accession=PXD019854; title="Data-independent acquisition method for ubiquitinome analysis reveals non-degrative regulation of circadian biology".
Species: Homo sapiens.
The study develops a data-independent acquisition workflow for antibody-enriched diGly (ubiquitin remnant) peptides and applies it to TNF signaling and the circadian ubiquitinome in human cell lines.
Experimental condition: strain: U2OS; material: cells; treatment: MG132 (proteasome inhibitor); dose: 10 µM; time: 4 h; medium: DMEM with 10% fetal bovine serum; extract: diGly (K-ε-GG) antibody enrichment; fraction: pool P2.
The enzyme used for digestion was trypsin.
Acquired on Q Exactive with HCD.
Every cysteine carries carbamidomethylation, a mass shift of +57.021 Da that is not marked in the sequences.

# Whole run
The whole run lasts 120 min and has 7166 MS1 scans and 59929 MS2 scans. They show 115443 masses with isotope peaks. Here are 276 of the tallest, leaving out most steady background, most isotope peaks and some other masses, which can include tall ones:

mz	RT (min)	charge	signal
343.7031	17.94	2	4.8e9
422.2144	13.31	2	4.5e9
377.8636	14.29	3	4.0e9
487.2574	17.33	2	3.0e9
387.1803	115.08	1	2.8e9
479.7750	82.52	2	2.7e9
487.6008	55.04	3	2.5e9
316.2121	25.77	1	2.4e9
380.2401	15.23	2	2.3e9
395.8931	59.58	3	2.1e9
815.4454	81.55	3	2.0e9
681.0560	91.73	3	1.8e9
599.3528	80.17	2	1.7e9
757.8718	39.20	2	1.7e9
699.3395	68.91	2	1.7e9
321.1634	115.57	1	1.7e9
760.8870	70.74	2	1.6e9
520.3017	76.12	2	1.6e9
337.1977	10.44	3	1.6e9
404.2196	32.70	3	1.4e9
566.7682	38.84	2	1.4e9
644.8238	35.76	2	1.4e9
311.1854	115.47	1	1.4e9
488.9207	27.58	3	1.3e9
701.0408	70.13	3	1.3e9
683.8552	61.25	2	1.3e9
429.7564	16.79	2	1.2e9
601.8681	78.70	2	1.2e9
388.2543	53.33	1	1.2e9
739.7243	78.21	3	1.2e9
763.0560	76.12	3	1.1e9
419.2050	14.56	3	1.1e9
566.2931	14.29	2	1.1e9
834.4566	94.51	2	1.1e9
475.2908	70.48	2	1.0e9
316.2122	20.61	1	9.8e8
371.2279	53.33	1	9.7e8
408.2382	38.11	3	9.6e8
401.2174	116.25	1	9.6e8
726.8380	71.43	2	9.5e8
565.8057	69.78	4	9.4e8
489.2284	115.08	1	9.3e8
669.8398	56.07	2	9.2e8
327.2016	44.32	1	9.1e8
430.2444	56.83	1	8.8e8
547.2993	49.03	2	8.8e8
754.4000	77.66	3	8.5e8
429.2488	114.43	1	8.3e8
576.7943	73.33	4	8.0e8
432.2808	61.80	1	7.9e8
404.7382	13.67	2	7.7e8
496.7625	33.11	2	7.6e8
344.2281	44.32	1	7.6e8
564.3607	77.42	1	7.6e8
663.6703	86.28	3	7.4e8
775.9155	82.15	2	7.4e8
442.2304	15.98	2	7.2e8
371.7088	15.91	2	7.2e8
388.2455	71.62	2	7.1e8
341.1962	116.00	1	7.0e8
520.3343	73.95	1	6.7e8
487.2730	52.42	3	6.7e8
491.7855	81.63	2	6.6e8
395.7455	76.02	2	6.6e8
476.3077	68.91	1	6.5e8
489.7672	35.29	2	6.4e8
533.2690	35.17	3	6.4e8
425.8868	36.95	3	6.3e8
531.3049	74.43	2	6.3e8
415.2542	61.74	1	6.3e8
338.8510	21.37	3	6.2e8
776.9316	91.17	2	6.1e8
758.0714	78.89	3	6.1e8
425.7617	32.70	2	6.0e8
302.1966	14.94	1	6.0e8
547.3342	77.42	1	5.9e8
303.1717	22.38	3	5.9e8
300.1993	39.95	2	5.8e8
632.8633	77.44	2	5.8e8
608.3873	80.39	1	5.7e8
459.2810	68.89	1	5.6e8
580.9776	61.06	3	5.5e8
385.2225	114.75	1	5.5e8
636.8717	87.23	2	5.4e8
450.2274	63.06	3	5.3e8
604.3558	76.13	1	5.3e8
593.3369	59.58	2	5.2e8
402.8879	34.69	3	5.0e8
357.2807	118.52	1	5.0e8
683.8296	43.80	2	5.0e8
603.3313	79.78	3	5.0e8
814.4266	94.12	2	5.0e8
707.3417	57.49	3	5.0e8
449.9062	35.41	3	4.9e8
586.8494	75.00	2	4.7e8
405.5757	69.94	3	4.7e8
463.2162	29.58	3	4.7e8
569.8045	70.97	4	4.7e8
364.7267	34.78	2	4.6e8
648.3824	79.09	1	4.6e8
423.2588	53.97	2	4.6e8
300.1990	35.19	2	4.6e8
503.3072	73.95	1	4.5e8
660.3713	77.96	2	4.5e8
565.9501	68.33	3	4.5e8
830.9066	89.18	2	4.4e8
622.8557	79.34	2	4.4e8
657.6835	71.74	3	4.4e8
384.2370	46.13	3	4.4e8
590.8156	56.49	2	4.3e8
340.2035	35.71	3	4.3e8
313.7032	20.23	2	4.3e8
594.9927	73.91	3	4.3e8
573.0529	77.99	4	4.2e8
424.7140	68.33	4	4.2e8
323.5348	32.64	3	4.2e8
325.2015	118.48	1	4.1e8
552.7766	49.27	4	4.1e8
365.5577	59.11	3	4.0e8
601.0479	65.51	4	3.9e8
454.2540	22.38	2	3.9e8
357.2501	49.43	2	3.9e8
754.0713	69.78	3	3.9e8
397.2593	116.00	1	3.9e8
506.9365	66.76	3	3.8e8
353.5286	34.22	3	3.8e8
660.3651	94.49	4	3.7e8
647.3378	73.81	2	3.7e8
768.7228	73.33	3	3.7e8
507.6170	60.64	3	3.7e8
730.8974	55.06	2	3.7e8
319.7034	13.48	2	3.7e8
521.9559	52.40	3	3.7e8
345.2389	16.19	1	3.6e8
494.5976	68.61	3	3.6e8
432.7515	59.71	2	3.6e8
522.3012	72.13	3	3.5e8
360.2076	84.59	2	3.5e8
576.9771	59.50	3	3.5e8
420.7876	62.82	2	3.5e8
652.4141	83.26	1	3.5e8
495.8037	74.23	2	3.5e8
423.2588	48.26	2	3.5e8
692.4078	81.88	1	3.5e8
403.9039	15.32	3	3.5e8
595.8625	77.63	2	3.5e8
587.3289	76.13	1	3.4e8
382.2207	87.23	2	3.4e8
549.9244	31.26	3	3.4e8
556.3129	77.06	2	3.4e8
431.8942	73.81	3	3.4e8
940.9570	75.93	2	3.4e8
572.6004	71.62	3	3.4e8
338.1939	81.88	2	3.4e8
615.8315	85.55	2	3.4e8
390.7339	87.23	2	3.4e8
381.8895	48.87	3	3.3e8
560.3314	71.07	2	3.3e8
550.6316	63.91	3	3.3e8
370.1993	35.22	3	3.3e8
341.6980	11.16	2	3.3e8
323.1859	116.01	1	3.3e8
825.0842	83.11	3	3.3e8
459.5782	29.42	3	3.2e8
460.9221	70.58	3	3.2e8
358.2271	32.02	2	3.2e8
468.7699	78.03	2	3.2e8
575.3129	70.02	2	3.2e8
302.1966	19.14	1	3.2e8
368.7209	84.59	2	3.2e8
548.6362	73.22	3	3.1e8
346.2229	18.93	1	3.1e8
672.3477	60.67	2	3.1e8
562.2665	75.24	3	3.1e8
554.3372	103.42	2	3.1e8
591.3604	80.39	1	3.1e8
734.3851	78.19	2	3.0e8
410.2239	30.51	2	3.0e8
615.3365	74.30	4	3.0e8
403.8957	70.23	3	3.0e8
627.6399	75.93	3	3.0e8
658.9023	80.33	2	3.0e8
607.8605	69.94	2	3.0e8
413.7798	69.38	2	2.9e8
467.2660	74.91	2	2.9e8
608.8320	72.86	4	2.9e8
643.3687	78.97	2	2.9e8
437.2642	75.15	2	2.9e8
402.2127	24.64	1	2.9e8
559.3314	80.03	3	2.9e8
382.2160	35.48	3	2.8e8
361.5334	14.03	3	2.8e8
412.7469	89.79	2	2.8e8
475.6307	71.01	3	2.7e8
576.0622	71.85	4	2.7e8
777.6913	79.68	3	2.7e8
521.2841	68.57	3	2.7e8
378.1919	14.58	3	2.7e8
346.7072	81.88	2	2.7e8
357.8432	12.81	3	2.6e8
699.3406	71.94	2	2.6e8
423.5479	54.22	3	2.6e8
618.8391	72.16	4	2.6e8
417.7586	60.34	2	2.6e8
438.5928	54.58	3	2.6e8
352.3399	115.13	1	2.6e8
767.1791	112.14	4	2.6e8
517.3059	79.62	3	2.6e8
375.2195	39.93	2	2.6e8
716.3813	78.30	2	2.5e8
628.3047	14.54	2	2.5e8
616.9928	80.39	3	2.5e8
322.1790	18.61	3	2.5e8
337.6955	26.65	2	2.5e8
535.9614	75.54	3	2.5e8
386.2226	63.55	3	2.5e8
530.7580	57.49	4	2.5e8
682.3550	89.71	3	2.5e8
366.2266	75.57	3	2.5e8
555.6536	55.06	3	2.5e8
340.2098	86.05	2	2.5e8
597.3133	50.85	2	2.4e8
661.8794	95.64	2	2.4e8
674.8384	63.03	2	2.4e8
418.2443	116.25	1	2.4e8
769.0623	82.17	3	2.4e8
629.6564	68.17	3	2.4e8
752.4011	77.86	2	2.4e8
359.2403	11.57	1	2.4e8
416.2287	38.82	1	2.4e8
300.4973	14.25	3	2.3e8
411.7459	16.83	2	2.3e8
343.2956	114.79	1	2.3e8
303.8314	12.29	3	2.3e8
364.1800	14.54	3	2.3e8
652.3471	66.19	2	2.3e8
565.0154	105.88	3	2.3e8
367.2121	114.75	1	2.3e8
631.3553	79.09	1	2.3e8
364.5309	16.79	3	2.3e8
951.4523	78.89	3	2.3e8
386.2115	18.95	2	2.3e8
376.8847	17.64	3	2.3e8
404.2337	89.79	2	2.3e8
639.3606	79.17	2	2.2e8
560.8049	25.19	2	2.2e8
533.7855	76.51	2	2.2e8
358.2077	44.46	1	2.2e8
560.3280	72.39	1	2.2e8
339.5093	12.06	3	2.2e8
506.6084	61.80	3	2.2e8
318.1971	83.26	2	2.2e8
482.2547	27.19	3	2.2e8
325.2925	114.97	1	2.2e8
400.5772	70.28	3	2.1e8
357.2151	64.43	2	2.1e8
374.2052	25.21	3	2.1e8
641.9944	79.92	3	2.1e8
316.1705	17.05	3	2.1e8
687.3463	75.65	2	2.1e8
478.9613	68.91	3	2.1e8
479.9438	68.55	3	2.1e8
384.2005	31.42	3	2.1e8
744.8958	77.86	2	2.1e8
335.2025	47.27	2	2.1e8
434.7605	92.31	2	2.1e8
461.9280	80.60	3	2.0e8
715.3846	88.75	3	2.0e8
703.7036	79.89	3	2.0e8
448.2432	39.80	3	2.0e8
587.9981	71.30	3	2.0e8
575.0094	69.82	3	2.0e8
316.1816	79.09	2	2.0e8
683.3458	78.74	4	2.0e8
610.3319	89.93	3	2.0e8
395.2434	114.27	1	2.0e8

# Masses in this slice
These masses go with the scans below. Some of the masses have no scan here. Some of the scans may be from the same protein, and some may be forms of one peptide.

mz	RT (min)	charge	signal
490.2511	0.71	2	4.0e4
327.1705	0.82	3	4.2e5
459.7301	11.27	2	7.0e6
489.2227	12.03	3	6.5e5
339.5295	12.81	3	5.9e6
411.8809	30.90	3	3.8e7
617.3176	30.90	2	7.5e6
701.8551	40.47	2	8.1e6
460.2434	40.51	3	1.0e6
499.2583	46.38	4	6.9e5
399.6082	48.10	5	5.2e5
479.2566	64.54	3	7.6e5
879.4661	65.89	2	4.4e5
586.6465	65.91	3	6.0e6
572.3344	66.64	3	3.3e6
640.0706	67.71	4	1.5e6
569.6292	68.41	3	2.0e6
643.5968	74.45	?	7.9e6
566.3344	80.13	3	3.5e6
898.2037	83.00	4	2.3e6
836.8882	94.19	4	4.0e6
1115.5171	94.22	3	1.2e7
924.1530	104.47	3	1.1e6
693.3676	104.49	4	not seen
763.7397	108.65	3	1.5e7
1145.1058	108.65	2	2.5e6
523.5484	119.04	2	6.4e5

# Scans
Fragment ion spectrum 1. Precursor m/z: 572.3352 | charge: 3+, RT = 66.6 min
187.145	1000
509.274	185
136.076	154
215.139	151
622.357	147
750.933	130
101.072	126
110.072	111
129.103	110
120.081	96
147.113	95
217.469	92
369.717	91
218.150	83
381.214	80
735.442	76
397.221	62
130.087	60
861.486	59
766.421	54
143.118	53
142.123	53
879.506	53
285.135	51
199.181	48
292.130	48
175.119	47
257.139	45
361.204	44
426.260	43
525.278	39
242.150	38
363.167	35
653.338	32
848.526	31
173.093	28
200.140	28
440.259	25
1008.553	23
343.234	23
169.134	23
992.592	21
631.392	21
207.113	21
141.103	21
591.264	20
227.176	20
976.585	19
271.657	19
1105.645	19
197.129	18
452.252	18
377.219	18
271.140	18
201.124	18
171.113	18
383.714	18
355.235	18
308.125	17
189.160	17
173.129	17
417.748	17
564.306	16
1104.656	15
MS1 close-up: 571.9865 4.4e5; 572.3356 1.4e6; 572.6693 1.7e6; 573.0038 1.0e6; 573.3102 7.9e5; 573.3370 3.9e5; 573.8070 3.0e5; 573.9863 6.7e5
Interpreted peaks: 147.113 [y1 +K] | 218.150 [y2 +A] | 381.214 [y3 +Y] | 452.252 [y4 +A] | 509.274 [y5 +G] | 622.357 [y6 +I] | 735.442 [y7 +L] | 848.526 [y8 +L] | 976.585 [y9 +Q] | 750.933 [y13(2+)] | 215.139 [b2 +TI] | 129.103 [y1-H2O] | 130.087 [y1-NH3] | 200.140 [y2-H2O] | 201.124 [y2-NH3] | 197.129 [b2-H2O] | 361.204 [b6-H2O(2+)] | 187.145 [a2] | 143.118 [internal IG-CO] | 171.113 [internal IG] | 199.181 [internal LL-CO] | 227.176 [internal LL] | 242.150 [internal QL] | 292.130 [internal GAY] | 355.235 [internal QLL] | 363.167 [internal GAYA] | 397.221 [internal PGK[+114.0429]] | 525.278 [internal PGK[+114.0429]Q] | 653.338 [internal PGK[+114.0429]QQ] | 766.421 [internal PGK[+114.0429]QQL] | 101.072 [imm(Q)] | 136.076 [imm(Y)]
Proposed sequence: TIPGK[+114.0429]QQLLIGAYAK (high)

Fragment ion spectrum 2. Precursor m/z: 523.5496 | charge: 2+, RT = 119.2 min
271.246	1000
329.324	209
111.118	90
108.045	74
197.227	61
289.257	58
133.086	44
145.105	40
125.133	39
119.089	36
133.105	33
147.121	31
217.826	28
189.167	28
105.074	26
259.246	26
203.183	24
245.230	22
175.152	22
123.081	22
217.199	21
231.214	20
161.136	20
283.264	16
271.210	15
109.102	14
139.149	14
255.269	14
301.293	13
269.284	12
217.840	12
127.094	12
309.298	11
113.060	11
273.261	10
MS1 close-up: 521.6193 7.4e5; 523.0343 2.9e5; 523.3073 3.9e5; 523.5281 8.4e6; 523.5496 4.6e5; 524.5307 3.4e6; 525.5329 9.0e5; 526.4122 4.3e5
Interpreted peaks: none
Proposed sequence: none found

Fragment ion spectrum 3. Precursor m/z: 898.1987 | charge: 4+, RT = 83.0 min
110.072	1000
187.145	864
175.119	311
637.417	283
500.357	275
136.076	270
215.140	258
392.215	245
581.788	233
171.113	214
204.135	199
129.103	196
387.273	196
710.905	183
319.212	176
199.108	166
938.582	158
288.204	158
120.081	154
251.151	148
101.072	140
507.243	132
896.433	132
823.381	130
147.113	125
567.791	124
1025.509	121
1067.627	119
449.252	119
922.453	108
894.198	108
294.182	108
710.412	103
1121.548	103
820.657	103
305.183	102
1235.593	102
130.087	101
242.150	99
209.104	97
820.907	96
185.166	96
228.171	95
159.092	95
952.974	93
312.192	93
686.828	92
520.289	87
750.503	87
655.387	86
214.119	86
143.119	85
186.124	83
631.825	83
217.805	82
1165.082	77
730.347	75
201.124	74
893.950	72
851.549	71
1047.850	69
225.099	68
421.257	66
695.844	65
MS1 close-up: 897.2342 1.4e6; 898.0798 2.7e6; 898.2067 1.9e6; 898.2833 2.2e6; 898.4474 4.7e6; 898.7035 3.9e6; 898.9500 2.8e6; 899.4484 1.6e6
Interpreted peaks: none
Proposed sequence: unassigned

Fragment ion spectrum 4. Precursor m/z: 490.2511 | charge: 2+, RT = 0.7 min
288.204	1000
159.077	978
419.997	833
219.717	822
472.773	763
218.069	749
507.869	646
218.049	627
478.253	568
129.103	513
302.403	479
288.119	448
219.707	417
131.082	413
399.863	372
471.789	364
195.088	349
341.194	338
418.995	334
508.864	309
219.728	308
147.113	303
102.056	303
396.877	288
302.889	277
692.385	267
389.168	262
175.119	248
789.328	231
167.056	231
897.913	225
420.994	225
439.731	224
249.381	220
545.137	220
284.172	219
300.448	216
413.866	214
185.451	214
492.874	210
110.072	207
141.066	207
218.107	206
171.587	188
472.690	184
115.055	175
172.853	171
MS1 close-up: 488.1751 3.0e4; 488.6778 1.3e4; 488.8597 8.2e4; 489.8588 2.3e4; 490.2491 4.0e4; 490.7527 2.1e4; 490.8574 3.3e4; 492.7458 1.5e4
Interpreted peaks: 147.113 [y1 +K] | 284.172 [y2 +H] | 341.194 [y3 +G] | 478.253 [y4 +H] | 692.385 [y6 +TI] | 439.731 [y8(2+) +GE] | 159.077 [b2 +TG] | 288.119 [b3 +E] | 389.168 [b4 +T] | 129.103 [y1-H2O] | 141.066 [b2-H2O] | 131.082 [a2] | 102.056 [imm(E)] | 110.072 [imm(H)]
Proposed sequence: TGETIHGHK (high)

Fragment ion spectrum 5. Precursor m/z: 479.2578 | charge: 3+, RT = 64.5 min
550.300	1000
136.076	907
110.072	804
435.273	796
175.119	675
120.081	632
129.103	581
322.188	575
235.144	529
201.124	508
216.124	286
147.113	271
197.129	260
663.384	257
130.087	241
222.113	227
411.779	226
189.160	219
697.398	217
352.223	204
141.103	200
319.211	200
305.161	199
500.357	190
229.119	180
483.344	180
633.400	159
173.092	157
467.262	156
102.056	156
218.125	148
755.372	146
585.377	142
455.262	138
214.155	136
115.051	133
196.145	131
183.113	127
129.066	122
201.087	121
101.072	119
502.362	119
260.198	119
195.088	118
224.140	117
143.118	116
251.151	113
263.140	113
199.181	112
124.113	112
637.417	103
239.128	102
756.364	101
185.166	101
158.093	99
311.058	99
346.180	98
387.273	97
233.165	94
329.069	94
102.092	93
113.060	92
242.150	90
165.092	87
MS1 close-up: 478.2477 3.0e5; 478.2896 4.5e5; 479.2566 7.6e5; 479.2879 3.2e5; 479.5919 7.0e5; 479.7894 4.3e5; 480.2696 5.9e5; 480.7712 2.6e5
Interpreted peaks: 175.119 [y1 +R] | 322.188 [y2 +F] | 435.273 [y3 +L] | 550.300 [y4 +D] | 663.384 [y5 +L] | 242.150 [b2 +QL] | 158.093 [y1-NH3] | 305.161 [y2-NH3] | 224.140 [b2-H2O] | 467.262 [b3-NH3] | 755.372 [b6-H2O] | 101.072 [a1] | 214.155 [a2] | 120.081 [imm(F)]
Proposed sequence: QLK[+114.0429]SSDLDLFR (high)

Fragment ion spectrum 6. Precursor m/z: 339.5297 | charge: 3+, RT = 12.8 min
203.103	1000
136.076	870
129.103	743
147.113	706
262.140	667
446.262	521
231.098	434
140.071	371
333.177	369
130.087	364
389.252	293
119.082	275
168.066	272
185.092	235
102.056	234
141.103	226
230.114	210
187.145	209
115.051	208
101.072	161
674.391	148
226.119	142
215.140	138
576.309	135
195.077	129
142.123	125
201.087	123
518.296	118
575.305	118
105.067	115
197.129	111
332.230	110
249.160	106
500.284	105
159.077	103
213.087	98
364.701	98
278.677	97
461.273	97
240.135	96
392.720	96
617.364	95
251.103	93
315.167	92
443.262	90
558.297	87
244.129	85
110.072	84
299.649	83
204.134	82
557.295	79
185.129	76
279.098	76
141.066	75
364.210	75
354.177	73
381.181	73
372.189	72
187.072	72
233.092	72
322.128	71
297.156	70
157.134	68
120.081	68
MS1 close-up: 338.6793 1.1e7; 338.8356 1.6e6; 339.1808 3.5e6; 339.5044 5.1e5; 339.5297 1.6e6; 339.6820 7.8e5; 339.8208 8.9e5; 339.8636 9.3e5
Interpreted peaks: none
Proposed sequence: unidentified

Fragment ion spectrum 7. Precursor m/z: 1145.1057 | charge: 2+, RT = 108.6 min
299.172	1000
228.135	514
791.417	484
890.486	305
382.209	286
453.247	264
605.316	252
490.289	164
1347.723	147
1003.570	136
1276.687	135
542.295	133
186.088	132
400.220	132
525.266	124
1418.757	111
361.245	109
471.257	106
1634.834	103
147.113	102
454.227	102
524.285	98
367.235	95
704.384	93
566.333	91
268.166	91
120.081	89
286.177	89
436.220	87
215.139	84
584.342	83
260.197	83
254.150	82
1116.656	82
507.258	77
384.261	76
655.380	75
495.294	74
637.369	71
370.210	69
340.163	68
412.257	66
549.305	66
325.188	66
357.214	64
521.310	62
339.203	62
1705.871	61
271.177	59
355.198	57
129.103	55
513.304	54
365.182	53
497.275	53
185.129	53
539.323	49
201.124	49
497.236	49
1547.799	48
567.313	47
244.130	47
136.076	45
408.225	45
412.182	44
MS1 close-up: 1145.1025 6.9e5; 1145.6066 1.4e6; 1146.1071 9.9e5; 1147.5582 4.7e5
Interpreted peaks: 147.113 [y1 +K] | 260.197 [y2 +I] | 361.245 [y3 +T] | 490.289 [y4 +E] | 605.316 [y5 +D] | 704.384 [y6 +V] | 791.417 [y7 +S] | 890.486 [y8 +V] | 1003.570 [y9 +I] | 1116.656 [y10 +L] | 1276.687 [y11 +C] | 1347.723 [y12 +A] | 1418.757 [y13 +A] | 1547.799 [y14 +E] | 1634.834 [y15 +S] | 1705.871 [y16 +A] | 228.135 [b2 +IN] | 299.172 [b3 +A] | 412.257 [b4 +L] | 513.304 [b5 +T] | 584.342 [b6 +A] | 655.380 [b7 +A] | 129.103 [y1-H2O] | 495.294 [b5-H2O] | 566.333 [b6-H2O] | 567.313 [b6-NH3] | 637.369 [b7-H2O] | 271.177 [a3] | 384.261 [a4] | 185.129 [internal AL] | 186.088 [internal NA] | 215.139 [internal LT] | 244.130 [internal TAA] | 268.166 [internal ALT-H2O] | 286.177 [internal ALT] | 357.214 [internal ALTA] | 400.220 [internal NALT]
Proposed sequence: INALTAASEAACLIVSVDETIK (high)

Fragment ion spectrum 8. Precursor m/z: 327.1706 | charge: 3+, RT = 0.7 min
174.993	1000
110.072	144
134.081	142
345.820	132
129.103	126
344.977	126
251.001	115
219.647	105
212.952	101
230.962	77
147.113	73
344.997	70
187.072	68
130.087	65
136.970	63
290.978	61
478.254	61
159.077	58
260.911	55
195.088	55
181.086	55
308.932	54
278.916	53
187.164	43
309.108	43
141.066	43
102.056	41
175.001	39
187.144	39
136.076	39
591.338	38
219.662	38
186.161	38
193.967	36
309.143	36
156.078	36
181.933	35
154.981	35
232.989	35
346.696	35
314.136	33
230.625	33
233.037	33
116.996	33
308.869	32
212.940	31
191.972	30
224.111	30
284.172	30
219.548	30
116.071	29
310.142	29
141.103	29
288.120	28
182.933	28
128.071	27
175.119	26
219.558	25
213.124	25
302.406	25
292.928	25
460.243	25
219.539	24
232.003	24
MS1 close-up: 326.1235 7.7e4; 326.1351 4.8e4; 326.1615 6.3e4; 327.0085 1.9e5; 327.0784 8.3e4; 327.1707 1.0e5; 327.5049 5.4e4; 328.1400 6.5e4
The same neutral mass as scan 4, at another charge and at about the same time. The peaks in common include that scan's b2, b3, y1, y2 and y4.
Interpreted peaks: 147.113 [y1 +K] | 284.172 [y2 +H] | 478.254 [y4 +HG] | 591.338 [y5 +I] | 346.696 [y6(2+) +T] | 159.077 [b2 +TG] | 288.120 [b3 +E] | 129.103 [y1-H2O] | 130.087 [y1-NH3] | 460.243 [y4-H2O] | 141.066 [b2-H2O] | 102.056 [imm(E)] | 110.072 [imm(H)]
Proposed sequence: TGETIHGHK (fairly high)

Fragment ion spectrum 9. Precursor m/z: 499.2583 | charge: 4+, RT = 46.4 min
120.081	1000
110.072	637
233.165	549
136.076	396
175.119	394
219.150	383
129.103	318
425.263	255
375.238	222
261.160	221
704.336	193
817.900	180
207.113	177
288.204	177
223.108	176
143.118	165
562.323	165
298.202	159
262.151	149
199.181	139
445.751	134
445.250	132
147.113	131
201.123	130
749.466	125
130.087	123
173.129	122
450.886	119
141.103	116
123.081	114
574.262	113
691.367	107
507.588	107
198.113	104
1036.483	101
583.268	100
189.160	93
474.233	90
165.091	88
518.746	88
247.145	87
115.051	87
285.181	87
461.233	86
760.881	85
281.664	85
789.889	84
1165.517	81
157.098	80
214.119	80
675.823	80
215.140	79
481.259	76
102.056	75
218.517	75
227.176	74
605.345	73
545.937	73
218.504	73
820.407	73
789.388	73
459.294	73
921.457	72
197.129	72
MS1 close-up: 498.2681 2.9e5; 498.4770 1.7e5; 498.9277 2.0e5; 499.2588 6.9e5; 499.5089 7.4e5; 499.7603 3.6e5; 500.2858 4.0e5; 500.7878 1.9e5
Interpreted peaks: 175.119 [y1 +R] | 288.204 [y2 +L] | 425.263 [y3 +H] | 562.323 [y4 +H] | 281.664 [y4(2+)] | 691.367 [y5 +E] | 820.407 [y6 +E] | 921.457 [y7 +T] | 461.233 [y7(2+)] | 1036.483 [y8 +D] | 518.746 [y8(2+)] | 1165.517 [y9 +E] | 583.268 [y9(2+)] | 704.336 [y10(2+) +K[+114.0429]] | 760.881 [y11(2+) +I] | 507.588 [y11(3+)] | 789.388 [y12(2+) +G] | 817.900 [y13(2+) +G] | 261.160 [b2 +IF] | 574.262 [y9-H2O(2+)] | 233.165 [a2] | 115.051 [internal GG] | 129.103 [internal VG-CO] | 157.098 [internal VG] | 214.119 [internal VGG] | 219.150 [internal FV-CO] | 247.145 [internal FV] | 102.056 [imm(E)] | 110.072 [imm(H)] | 120.081 [imm(F)] | 789.889 [y12(2+) M+1]
Proposed sequence: IFVGGIK[+114.0429]EDTEEHHLR (low); else LFVGGIK[+114.0429]EDTEEHHLR (low)

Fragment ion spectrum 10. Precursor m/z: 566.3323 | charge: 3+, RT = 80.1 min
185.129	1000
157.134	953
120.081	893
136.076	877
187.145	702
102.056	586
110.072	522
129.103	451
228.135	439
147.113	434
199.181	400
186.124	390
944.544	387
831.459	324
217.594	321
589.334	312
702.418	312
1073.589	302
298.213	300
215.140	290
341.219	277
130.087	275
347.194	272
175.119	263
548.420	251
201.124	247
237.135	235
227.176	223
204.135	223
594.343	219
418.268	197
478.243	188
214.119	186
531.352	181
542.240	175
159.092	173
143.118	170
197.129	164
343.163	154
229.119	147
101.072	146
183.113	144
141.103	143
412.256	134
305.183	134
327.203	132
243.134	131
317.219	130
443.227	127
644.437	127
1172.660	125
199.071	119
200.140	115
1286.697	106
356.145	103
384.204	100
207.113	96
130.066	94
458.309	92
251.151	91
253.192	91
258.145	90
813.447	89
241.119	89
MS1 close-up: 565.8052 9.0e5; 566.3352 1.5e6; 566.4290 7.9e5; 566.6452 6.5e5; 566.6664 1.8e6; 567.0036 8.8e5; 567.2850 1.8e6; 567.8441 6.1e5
Interpreted peaks: 147.113 [y1 +K] | 347.194 [y3 +AE] | 589.334 [y4 +K[+114.0429]] | 702.418 [y5 +L] | 831.459 [y6 +E] | 944.544 [y7 +L] | 1073.589 [y8 +E] | 1172.660 [y9 +V] | 1286.697 [y10 +N] | 185.129 [b2 +IA] | 298.213 [b3 +L] | 129.103 [y1-H2O] | 130.087 [y1-NH3] | 258.145 [y2-H2O] | 813.447 [y6-H2O] | 157.134 [a2] | 327.203 [internal LNV] | 341.219 [internal LLN] | 343.163 [internal NVE] | 412.256 [internal ALLN] | 443.227 [internal K[+114.0429]AE] | 102.056 [imm(E)]
Proposed sequence: IALLNVELELK[+114.0429]AEK (high)

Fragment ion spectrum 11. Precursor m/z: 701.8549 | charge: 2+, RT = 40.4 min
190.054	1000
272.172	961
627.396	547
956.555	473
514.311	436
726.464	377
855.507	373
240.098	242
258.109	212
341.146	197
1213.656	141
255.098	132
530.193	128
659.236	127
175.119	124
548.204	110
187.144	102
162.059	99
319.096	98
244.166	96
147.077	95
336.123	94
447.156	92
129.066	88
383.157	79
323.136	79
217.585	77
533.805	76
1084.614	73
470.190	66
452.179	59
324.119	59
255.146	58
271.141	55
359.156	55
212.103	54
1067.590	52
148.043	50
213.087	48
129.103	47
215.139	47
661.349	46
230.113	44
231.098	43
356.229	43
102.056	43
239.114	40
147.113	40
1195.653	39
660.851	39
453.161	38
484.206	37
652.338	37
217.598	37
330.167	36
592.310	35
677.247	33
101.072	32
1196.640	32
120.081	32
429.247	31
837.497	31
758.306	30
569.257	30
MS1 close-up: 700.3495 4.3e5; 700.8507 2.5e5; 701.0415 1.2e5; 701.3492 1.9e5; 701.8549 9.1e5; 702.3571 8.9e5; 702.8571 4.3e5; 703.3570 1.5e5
Interpreted peaks: 175.119 [y1 +R] | 272.172 [y2 +P] | 514.311 [y3 +K[+114.0429]] | 627.396 [y4 +L] | 726.464 [y5 +V] | 855.507 [y6 +E] | 956.555 [y7 +T] | 1084.614 [y8 +Q] | 1213.656 [y9 +E] | 190.054 [b1 +[+42.0106]-M[+15.9949]] | 319.096 [b2 +E] | 447.156 [b3 +Q] | 548.204 [b4 +T] | 677.247 [b5 +E] | 255.146 [y2-NH3] | 837.497 [y6-H2O] | 1067.590 [y8-NH3] | 533.805 [y8-H2O(2+)] | 1195.653 [y9-H2O] | 1196.640 [y9-NH3] | 255.098 [b2-CH4SO] | 383.157 [b3-CH4SO] | 484.206 [b4-CH4SO] | 530.193 [b4-H2O] | 659.236 [b5-H2O] | 758.306 [b6-H2O] | 162.059 [a1] | 212.103 [internal QT-H2O] | 213.087 [internal TE-H2O] | 230.113 [internal QT] | 231.098 [internal TE] | 240.098 [internal EQ-H2O] | 258.109 [internal EQ] | 330.167 [internal TEV] | 341.146 [internal EQT-H2O] | 356.229 [internal LK[+114.0429]] | 359.156 [internal EQT] | 101.072 [imm(Q)] | 102.056 [imm(E)]
Proposed sequence: [+42.0106]-M[+15.9949]EQTEVLK[+114.0429]PR (high)

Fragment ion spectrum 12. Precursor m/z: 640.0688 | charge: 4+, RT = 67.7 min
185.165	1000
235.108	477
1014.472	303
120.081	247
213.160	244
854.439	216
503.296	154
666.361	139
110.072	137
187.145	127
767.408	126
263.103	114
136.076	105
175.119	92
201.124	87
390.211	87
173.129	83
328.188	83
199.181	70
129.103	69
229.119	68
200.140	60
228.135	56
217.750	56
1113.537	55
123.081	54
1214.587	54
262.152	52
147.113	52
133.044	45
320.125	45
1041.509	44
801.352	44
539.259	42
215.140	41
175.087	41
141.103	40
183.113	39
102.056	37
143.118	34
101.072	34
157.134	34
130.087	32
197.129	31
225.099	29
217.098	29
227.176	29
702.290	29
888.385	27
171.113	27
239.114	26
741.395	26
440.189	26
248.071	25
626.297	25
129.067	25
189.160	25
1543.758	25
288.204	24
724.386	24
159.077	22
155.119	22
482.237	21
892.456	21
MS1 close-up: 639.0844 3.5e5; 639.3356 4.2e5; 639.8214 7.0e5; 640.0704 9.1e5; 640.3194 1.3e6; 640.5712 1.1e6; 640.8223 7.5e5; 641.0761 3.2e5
Interpreted peaks: 175.119 [y1 +R] | 262.152 [y2 +S] | 390.211 [y3 +Q] | 503.296 [y4 +L] | 666.361 [y5 +Y] | 767.408 [y6 +T] | 854.439 [y7 +S] | 1014.472 [y8 +C] | 1113.537 [y9 +V] | 1214.587 [y10 +T] | 1543.758 [y12 +SK[+114.0429]] | 1041.509 [y18(2+)] | 213.160 [b2 +VI] | 328.188 [b3 +D] | 185.165 [a2] | 159.077 [internal SA] | 173.129 [internal TV-CO] | 183.113 [internal TV-H2O] | 201.124 [internal TV] | 225.099 [internal SH] | 229.119 [internal ID] | 235.108 [internal DF-CO] | 248.071 [internal CS] | 263.103 [internal DF] | 320.125 [internal DFG] | 101.072 [imm(Q)] | 110.072 [imm(H)] | 120.081 [imm(F)] | 133.044 [imm(C(cam))] | 136.076 [imm(Y)]
Proposed sequence: VIDFGSASHVSK[+114.0429]TVCSTYLQSR selected as M+1 (high)

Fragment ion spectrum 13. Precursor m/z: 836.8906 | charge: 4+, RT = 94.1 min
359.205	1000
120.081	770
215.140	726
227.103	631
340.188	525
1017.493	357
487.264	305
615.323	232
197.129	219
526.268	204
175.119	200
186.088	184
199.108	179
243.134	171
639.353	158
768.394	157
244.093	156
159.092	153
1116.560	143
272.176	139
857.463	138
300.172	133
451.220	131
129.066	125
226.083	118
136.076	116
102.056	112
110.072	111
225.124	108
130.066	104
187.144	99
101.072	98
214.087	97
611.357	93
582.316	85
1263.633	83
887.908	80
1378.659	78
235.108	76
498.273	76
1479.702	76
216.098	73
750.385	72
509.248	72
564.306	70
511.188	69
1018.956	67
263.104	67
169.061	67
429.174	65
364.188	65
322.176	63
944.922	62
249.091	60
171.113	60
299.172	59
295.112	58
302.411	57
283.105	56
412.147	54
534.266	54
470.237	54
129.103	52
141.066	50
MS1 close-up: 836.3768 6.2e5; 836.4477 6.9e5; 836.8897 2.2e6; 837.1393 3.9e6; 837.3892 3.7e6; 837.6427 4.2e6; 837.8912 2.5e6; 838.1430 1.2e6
Interpreted peaks: 175.119 [y1 +R] | 359.205 [y3 +PS] | 487.264 [y4 +Q] | 615.323 [y5 +Q] | 857.463 [y6 +K[+114.0429]] | 1017.493 [y7 +C] | 509.248 [y7(2+)] | 1116.560 [y8 +V] | 1263.633 [y9 +F] | 1378.659 [y10 +D] | 1479.702 [y11 +T] | 944.922 [y14(2+) +DFM[+15.9949]] | 243.134 [b2 +EL] | 340.188 [b3 +P] | 582.316 [b5 +EL] | 768.394 [b6 +W] | 470.237 [y4-NH3] | 225.124 [b2-H2O] | 322.176 [b3-H2O] | 451.220 [b4-H2O] | 564.306 [b5-H2O] | 750.385 [b6-H2O] | 102.056 [a1] | 215.140 [a2] | 171.113 [internal LG] | 186.088 [internal GQ] | 199.108 [internal PE-CO] | 216.098 [internal NE-CO] | 226.083 [internal NE-H2O] | 227.103 [internal PE] | 235.108 [internal FD-CO] | 244.093 [internal NE] | 249.091 [internal M[+15.9949]T] | 263.104 [internal FD] | 272.176 [internal LW-CO] | 295.112 [internal FM[+15.9949]] | 299.172 [internal LGQ] | 300.172 [internal LW] | 429.174 [internal GQNE] | 511.188 [internal DFM[+15.9949]T] | 526.268 [internal PELW] | 639.353 [internal PELWL] | 101.072 [imm(Q)] | 120.081 [imm(F)] | 159.092 [imm(W)]
Proposed sequence: ELPELWLGQNEFDFM[+15.9949]TDFVCK[+114.0429]QQPSR (high)

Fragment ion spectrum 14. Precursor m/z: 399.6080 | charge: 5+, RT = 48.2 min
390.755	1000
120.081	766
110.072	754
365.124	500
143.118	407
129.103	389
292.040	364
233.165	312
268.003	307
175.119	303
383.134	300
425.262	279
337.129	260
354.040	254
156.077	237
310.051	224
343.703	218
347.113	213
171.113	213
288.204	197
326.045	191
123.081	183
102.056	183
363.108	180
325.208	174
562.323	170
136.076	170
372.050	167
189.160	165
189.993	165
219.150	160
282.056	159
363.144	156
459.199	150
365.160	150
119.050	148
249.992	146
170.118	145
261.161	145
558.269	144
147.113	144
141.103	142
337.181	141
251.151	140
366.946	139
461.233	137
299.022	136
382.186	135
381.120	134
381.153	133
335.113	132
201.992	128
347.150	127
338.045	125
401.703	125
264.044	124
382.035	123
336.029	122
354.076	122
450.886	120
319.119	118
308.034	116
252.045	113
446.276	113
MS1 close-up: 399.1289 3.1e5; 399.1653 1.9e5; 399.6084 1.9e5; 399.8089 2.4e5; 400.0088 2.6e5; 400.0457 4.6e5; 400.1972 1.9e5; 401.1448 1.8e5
Interpreted peaks: 175.119 [y1 +R] | 288.204 [y2 +L] | 425.262 [y3 +H] | 562.323 [y4 +H] | 461.233 [y7(2+) +TEE] | 261.161 [b2 +IF] | 337.181 [y5-H2O(2+)] | 401.703 [y6-H2O(2+)] | 233.165 [a2] | 102.056 [imm(E)] | 110.072 [imm(H)] | 120.081 [imm(F)]
Proposed sequence: IFVGGIK[+114.0429]EDTEEHHLR (low); else LFVGGIK[+114.0429]EDTEEHHLR (very low)

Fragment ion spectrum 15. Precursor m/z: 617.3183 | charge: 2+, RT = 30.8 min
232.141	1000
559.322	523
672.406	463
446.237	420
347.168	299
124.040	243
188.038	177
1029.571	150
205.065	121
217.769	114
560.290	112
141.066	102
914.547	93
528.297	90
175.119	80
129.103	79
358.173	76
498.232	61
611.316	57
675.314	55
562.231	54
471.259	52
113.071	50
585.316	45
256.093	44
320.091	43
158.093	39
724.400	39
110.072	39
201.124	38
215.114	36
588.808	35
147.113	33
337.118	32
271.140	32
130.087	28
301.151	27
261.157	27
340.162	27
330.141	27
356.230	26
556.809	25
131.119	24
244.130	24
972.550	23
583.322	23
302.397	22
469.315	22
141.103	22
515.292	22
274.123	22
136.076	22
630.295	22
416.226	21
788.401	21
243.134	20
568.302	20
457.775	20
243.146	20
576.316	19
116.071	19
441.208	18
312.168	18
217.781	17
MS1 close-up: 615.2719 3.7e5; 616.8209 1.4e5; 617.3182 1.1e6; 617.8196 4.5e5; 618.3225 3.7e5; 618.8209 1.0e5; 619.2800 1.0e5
Interpreted peaks: 175.119 [y1 +R] | 232.141 [y2 +G] | 347.168 [y3 +D] | 446.237 [y4 +V] | 559.322 [y5 +I] | 672.406 [y6 +L] | 914.547 [y7 +K[+114.0429]] | 457.775 [y7(2+)] | 1029.571 [y8 +D] | 515.292 [y8(2+)] | 588.808 [y9(2+) +M[+15.9949]] | 205.065 [b2 +GM[+15.9949]] | 320.091 [b3 +D] | 562.231 [b4 +K[+114.0429]] | 675.314 [b5 +L] | 788.401 [b6 +I] | 158.093 [y1-NH3] | 215.114 [y2-NH3] | 330.141 [y3-NH3] | 556.809 [y9-CH4SO(2+)] | 141.066 [b2-CH4SO] | 256.093 [b3-CH4SO] | 498.232 [b4-CH4SO] | 611.316 [b5-CH4SO] | 724.400 [b6-CH4SO] | 585.316 [precursor-CH4SO(2+)] | 356.230 [internal K[+114.0429]L] | 358.173 [internal DK[+114.0429]] | 469.315 [internal K[+114.0429]LI] | 471.259 [internal DK[+114.0429]L]
Proposed sequence: GM[+15.9949]DK[+114.0429]LIVDGR (high)

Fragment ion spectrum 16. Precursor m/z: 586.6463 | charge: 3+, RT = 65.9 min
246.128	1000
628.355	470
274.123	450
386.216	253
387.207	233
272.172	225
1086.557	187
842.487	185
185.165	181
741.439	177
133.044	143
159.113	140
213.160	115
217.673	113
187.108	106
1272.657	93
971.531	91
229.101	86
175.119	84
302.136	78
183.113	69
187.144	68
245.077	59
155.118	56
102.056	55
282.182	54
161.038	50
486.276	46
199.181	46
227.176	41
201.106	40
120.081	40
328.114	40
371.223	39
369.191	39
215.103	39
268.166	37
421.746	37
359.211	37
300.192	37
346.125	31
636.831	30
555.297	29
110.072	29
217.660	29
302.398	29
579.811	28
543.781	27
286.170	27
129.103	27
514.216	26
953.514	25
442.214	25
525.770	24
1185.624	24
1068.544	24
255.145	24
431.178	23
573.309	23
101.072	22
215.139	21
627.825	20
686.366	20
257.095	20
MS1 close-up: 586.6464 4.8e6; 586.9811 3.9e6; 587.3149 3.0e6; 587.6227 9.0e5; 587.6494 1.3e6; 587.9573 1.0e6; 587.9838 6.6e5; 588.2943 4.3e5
Interpreted peaks: 175.119 [y1 +R] | 272.172 [y2 +P] | 386.216 [y3 +N] | 628.355 [y4 +K[+114.0429]] | 741.439 [y5 +I] | 371.223 [y5(2+)] | 842.487 [y6 +T] | 421.746 [y6(2+)] | 971.531 [y7 +E] | 1086.557 [y8 +D] | 543.781 [y8(2+)] | 1185.624 [y9 +V] | 1272.657 [y10 +S] | 636.831 [y10(2+)] | 686.366 [y11(2+) +V] | 274.123 [b2 +CL] | 387.207 [b3 +I] | 486.276 [b4 +V] | 573.309 [b5 +S] | 255.145 [y2-NH3] | 953.514 [y7-H2O] | 1068.544 [y8-H2O] | 627.825 [y10-H2O(2+)] | 555.297 [b5-H2O] | 133.044 [a1] | 246.128 [a2] | 359.211 [a3] | 159.113 [internal VS-CO] | 185.165 [internal IV-CO] | 187.108 [internal VS] | 187.144 [internal TI-CO] | 199.181 [internal LI-CO] | 213.160 [internal IV] | 215.103 [internal VD] | 215.139 [internal TI] | 227.176 [internal LI] | 245.077 [internal DE] | 282.182 [internal IVS-H2O] | 300.192 [internal IVS] | 302.136 [internal SVD] | 328.114 [internal DET-H2O] | 346.125 [internal DET] | 431.178 [internal SVDE] | 102.056 [imm(E)]
Proposed sequence: CLIVSVDETIK[+114.0429]NPR (high)

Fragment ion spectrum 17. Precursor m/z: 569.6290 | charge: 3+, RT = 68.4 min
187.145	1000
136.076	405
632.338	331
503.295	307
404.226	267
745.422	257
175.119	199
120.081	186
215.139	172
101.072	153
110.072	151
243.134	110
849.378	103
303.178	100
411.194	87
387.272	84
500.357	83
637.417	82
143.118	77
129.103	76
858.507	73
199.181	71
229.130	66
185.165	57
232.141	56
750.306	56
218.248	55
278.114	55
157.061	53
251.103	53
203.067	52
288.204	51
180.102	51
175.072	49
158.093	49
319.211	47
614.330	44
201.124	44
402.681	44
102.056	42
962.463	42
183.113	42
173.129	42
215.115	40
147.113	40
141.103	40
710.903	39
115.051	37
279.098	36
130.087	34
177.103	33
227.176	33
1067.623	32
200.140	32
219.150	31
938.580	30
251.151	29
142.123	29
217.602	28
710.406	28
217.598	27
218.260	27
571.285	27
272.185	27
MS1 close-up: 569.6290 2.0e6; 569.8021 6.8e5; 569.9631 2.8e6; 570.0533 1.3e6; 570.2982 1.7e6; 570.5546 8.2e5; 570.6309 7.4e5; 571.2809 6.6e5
Interpreted peaks: 175.119 [y1 +R] | 232.141 [y2 +G] | 303.178 [y3 +A] | 404.226 [y4 +T] | 503.295 [y5 +V] | 632.338 [y6 +E] | 745.422 [y7 +L] | 858.507 [y8 +I] | 279.098 [b2 +YD] | 750.306 [b5 +K[+114.0429]ND] | 849.378 [b6 +V] | 962.463 [b7 +I] | 158.093 [y1-NH3] | 215.115 [y2-NH3] | 614.330 [y6-H2O] | 251.103 [a2] | 571.285 [internal K[+114.0429]NDV] | 102.056 [imm(E)] | 136.076 [imm(Y)]
Proposed sequence: YDK[+114.0429]NDVILEVTAGR (high)

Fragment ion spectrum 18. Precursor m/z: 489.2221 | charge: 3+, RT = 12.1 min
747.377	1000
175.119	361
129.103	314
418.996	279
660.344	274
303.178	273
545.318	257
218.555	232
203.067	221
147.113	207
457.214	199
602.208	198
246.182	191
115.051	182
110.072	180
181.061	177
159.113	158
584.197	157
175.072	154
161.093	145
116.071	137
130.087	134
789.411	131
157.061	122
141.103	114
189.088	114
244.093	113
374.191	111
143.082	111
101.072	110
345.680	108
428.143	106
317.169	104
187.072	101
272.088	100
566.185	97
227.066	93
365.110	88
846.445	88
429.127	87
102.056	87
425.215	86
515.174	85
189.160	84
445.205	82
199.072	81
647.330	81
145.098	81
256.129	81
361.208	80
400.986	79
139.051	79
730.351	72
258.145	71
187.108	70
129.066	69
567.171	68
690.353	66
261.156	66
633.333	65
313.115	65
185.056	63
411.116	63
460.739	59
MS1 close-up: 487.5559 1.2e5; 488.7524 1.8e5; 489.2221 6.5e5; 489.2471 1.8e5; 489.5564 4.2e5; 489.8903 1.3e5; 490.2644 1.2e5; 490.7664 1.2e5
Interpreted peaks: 175.119 [y1 +R] | 303.178 [y2 +Q] | 545.318 [y3 +K[+114.0429]] | 660.344 [y4 +D] | 747.377 [y5 +S] | 374.191 [y5(2+)] | 846.445 [y6 +V] | 244.093 [b2 +QD] | 730.351 [y5-NH3] | 227.066 [b2-NH3] | 313.115 [b3-H2O] | 428.143 [b4-H2O] | 429.127 [b4-NH3] | 515.174 [b5-H2O] | 602.208 [b6-H2O] | 101.072 [a1] | 445.205 [internal SDK[+114.0429]]
Proposed sequence: QDSDSSVSDK[+114.0429]QR (high)

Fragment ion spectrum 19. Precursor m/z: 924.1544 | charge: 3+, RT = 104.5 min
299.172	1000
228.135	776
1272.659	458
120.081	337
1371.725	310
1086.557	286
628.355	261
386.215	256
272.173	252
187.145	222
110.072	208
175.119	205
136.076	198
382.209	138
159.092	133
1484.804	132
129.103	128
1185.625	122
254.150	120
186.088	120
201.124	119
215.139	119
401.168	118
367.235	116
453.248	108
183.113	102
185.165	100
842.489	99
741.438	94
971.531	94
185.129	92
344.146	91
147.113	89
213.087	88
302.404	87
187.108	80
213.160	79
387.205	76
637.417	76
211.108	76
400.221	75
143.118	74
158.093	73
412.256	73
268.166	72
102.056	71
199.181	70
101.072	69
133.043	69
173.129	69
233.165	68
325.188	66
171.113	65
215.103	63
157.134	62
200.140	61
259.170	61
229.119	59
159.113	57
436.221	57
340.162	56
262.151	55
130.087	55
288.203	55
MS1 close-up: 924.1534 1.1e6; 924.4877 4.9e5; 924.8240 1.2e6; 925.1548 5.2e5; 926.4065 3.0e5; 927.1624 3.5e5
Against scan 16, the neutral mass is about 1012.52 Da heavier. The peaks in common include scan 16's y3, y4, y5, y6, y7, y8, y9 and y10.
Interpreted peaks: 175.119 [y1 +R] | 272.173 [y2 +P] | 386.215 [y3 +N] | 628.355 [y4 +K[+114.0429]] | 741.438 [y5 +I] | 842.489 [y6 +T] | 971.531 [y7 +E] | 1086.557 [y8 +D] | 1185.625 [y9 +V] | 1272.659 [y10 +S] | 1371.725 [y11 +V] | 1484.804 [y12 +I] | 228.135 [b2 +IN] | 299.172 [b3 +A] | 412.256 [b4 +L] | 158.093 [y1-NH3] | 211.108 [b2-NH3] | 200.140 [a2] | 157.134 [internal AL-CO] | 159.113 [internal VS-CO] | 185.129 [internal AL] | 185.165 [internal IV-CO] | 186.088 [internal NA] | 187.108 [internal VS] | 187.145 [internal LT-CO] | 213.160 [internal IV] | 215.103 [internal VD] | 215.139 [internal LT] | 344.146 [internal VDE] | 387.205 [internal CLI] | 400.221 [internal NALT] | 102.056 [imm(E)] | 133.043 [imm(C(cam))]
Proposed sequence: INALTAASEAACLIVSVDETIK[+114.0429]NPR (high)

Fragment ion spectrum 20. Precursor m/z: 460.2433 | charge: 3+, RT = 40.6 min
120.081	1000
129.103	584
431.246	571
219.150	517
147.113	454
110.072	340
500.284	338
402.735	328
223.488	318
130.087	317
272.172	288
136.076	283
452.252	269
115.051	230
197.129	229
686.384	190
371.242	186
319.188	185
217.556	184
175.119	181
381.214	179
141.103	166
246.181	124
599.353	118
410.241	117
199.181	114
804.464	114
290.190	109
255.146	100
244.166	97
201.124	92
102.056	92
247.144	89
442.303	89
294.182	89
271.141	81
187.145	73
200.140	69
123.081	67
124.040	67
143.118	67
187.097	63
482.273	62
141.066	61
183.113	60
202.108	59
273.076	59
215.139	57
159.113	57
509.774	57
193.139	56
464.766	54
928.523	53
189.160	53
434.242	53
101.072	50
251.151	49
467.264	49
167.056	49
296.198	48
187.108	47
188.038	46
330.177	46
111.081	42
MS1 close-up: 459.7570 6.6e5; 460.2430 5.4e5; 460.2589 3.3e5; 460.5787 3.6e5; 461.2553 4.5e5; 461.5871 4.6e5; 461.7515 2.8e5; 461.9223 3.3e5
Interpreted peaks: 175.119 [y1 +R] | 272.172 [y2 +P] | 371.242 [y3 +V] | 500.284 [y4 +E] | 599.353 [y5 +V] | 686.384 [y6 +S] | 928.523 [y7 +K[+114.0429]] | 464.766 [y7(2+)] | 247.144 [b2 +FV] | 255.146 [y2-NH3] | 482.273 [y4-H2O] | 219.150 [a2] | 102.056 [imm(E)] | 120.081 [imm(F)]
Proposed sequence: FVGM[+15.9949]K[+114.0429]SVEVPR (high)

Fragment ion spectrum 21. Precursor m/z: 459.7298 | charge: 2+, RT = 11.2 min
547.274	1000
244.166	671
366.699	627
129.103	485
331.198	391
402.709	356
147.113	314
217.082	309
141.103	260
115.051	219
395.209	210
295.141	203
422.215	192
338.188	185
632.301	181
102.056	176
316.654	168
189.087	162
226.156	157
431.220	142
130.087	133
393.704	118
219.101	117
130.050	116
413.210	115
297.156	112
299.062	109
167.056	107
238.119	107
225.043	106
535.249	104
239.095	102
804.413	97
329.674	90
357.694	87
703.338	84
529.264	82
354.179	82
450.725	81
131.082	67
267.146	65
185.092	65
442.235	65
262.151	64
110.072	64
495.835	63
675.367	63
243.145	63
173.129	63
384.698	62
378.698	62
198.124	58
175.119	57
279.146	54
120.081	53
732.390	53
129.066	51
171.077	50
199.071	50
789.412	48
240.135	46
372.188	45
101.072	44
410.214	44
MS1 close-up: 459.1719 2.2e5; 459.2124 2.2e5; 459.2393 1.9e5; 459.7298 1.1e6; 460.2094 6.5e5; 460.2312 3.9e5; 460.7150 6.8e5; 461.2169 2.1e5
Interpreted peaks: 147.113 [y1 +K] | 244.166 [y2 +P] | 331.198 [y3 +S] | 547.274 [y5 +SE] | 789.412 [y6 +K[+114.0429]] | 395.209 [y6(2+)] | 130.050 [b1 +[+42.0106]-S] | 372.188 [b2 +K[+114.0429]] | 129.103 [y1-H2O] | 130.087 [y1-NH3] | 226.156 [y2-H2O] | 442.235 [y4-H2O] | 529.264 [y5-H2O] | 354.179 [b2-H2O] | 102.056 [a1] | 450.725 [precursor-H2O(2+)]
Proposed sequence: [+42.0106]-SK[+114.0429]SESPK (high)

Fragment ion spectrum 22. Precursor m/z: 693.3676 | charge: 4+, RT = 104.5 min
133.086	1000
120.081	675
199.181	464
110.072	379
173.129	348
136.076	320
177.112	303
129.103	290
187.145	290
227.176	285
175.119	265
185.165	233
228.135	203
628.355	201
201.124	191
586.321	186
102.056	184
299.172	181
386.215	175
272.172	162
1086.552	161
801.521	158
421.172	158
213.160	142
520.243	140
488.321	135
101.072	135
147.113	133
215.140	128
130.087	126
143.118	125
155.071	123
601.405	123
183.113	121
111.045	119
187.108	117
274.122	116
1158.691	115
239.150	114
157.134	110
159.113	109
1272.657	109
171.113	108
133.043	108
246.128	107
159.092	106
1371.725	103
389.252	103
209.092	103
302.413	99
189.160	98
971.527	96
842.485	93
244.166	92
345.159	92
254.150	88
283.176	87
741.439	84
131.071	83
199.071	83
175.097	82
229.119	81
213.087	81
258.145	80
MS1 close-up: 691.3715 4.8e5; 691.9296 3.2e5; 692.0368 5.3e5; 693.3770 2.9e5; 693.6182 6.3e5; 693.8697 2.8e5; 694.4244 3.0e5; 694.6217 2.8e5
The same neutral mass as scan 19, in a different charge state and at about the same time. Shared peaks include that scan's y3, y4, y5, y6, y7, y8, y10 and y11.
Interpreted peaks: 175.119 [y1 +R] | 272.172 [y2 +P] | 386.215 [y3 +N] | 628.355 [y4 +K[+114.0429]] | 741.439 [y5 +I] | 842.485 [y6 +T] | 971.527 [y7 +E] | 1086.552 [y8 +D] | 1272.657 [y10 +SV] | 1371.725 [y11 +V] | 228.135 [b2 +IN] | 299.172 [b3 +A] | 102.056 [imm(E)] | 133.043 [imm(C(cam))]
Proposed sequence: INALTAASEAACLIVSVDETIK[+114.0429]NPR (high)

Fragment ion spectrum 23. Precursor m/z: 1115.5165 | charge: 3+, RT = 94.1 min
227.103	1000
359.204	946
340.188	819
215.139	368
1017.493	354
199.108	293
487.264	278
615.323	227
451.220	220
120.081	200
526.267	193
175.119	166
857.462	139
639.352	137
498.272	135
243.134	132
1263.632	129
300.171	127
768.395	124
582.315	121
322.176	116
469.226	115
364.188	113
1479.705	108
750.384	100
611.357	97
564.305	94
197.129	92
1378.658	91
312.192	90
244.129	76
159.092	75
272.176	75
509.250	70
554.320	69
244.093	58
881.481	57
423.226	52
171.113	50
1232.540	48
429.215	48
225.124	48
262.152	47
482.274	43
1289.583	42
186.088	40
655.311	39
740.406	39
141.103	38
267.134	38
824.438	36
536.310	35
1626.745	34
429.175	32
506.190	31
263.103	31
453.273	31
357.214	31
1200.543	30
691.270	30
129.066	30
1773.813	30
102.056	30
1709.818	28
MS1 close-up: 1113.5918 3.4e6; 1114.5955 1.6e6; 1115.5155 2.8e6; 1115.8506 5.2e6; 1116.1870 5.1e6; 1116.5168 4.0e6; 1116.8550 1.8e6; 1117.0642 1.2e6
Same neutral mass as scan 13, in a different charge state and at about the same time. The peaks in common include scan 13's y4, y5, y6, y7, y7(2+), y9, y10 and y11.
Interpreted peaks: 175.119 [y1 +R] | 262.152 [y2 +S] | 359.204 [y3 +P] | 487.264 [y4 +Q] | 615.323 [y5 +Q] | 857.462 [y6 +K[+114.0429]] | 1017.493 [y7 +C] | 509.250 [y7(2+)] | 1263.632 [y9 +FV] | 1378.658 [y10 +D] | 1479.705 [y11 +T] | 1626.745 [y12 +M[+15.9949]] | 1773.813 [y13 +F] | 1232.540 [y19(2+)] | 243.134 [b2 +EL] | 340.188 [b3 +P] | 469.226 [b4 +E] | 582.315 [b5 +L] | 768.395 [b6 +W] | 881.481 [b7 +L] | 1709.818 [y13-CH4SO] | 1200.543 [y19-CH4SO(2+)] | 225.124 [b2-H2O] | 322.176 [b3-H2O] | 451.220 [b4-H2O] | 564.305 [b5-H2O] | 750.384 [b6-H2O] | 102.056 [a1] | 215.139 [a2] | 312.192 [a3] | 554.320 [a5] | 171.113 [internal LG] | 186.088 [internal GQ] | 199.108 [internal PE-CO] | 227.103 [internal PE] | 244.093 [internal NE] | 263.103 [internal FD] | 272.176 [internal LW-CO] | 300.171 [internal LW] | 429.175 [internal GQNE] | 429.215 [internal ELW] | 453.273 [internal LPEL] | 506.190 [internal NEFD] | 526.267 [internal PELW] | 639.352 [internal PELWL] | 120.081 [imm(F)] | 159.092 [imm(W)]
Proposed sequence: ELPELWLGQNEFDFM[+15.9949]TDFVCK[+114.0429]QQPSR (high)

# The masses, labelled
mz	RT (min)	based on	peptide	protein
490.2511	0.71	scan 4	TGETIHGHK	RBKS
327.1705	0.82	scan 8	TGETIHGHK	RBKS
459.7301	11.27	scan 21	[+42.0106]-SK[+114.0429]SESPK	HNRNPA1 (or a close relative)
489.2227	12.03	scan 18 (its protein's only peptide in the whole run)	QDSDSSVSDK[+114.0429]QR	HIPK3 (rests on one peptide)
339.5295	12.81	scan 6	unassigned	-
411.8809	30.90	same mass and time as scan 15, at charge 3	GM[+15.9949]DK[+114.0429]LIVDGR	CCT7
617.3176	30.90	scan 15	GM[+15.9949]DK[+114.0429]LIVDGR	CCT7
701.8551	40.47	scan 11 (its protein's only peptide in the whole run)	[+42.0106]-M[+15.9949]EQTEVLK[+114.0429]PR	CDO1 (rests on one peptide)
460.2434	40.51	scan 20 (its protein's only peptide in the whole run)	FVGM[+15.9949]K[+114.0429]SVEVPR	DHTKD1 (rests on one peptide)
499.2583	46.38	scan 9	IFVGGIK[+114.0429]EDTEEHHLR (I or L uncertain)	HNRNPA1 (or a close relative)
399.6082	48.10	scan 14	IFVGGIK[+114.0429]EDTEEHHLR (I or L uncertain)	HNRNPA1 (or a close relative)
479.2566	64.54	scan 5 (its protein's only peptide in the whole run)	QLK[+114.0429]SSDLDLFR	DNAJC14 (rests on one peptide)
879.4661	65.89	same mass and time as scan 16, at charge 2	CLIVSVDETIK[+114.0429]NPR	CCT7
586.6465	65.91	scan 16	CLIVSVDETIK[+114.0429]NPR	CCT7
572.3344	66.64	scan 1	TIPGK[+114.0429]QQLLIGAYAK	CCT7
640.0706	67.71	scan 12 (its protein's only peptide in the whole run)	VIDFGSASHVSK[+114.0429]TVCSTYLQSR selected as M+1	HIPK3 (rests on one peptide)
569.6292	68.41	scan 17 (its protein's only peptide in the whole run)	YDK[+114.0429]NDVILEVTAGR	MTRF1 (rests on one peptide)
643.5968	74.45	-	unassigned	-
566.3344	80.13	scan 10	IALLNVELELK[+114.0429]AEK	CCT7
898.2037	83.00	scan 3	unassigned	-
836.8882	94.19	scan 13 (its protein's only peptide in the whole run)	ELPELWLGQNEFDFM[+15.9949]TDFVCK[+114.0429]QQPSR	CITED2 (rests on one peptide)
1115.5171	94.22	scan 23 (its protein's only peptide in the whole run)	ELPELWLGQNEFDFM[+15.9949]TDFVCK[+114.0429]QQPSR	CITED2 (rests on one peptide)
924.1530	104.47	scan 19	INALTAASEAACLIVSVDETIK[+114.0429]NPR	CCT7
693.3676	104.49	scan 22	INALTAASEAACLIVSVDETIK[+114.0429]NPR	CCT7
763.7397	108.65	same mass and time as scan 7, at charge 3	INALTAASEAACLIVSVDETIK	CCT7
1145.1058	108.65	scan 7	INALTAASEAACLIVSVDETIK	CCT7
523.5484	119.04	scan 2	unassigned	-

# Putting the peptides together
- Scans 1, 7, 10, 15, 16, 19 and 22: 6 peptides of T-complex protein 1 subunit eta (CCT7, Q99832). These scans cover residues 44-53, 237-250, 426-440 and 500-524 of its 543 residues.
- Scans 9, 14 and 21: 2 peptides of Heterogeneous nuclear ribonucleoprotein A1 (HNRNPA1, P09651). These scans cover residues 2-8 and 107-122 of its 372 residues. Each could also come from a close relative.
- Scans 12 and 18: 2 peptides of Homeodomain-interacting protein kinase 3 (HIPK3, Q9H422). These scans cover residues 342-363 and 843-854 of its 1215 residues.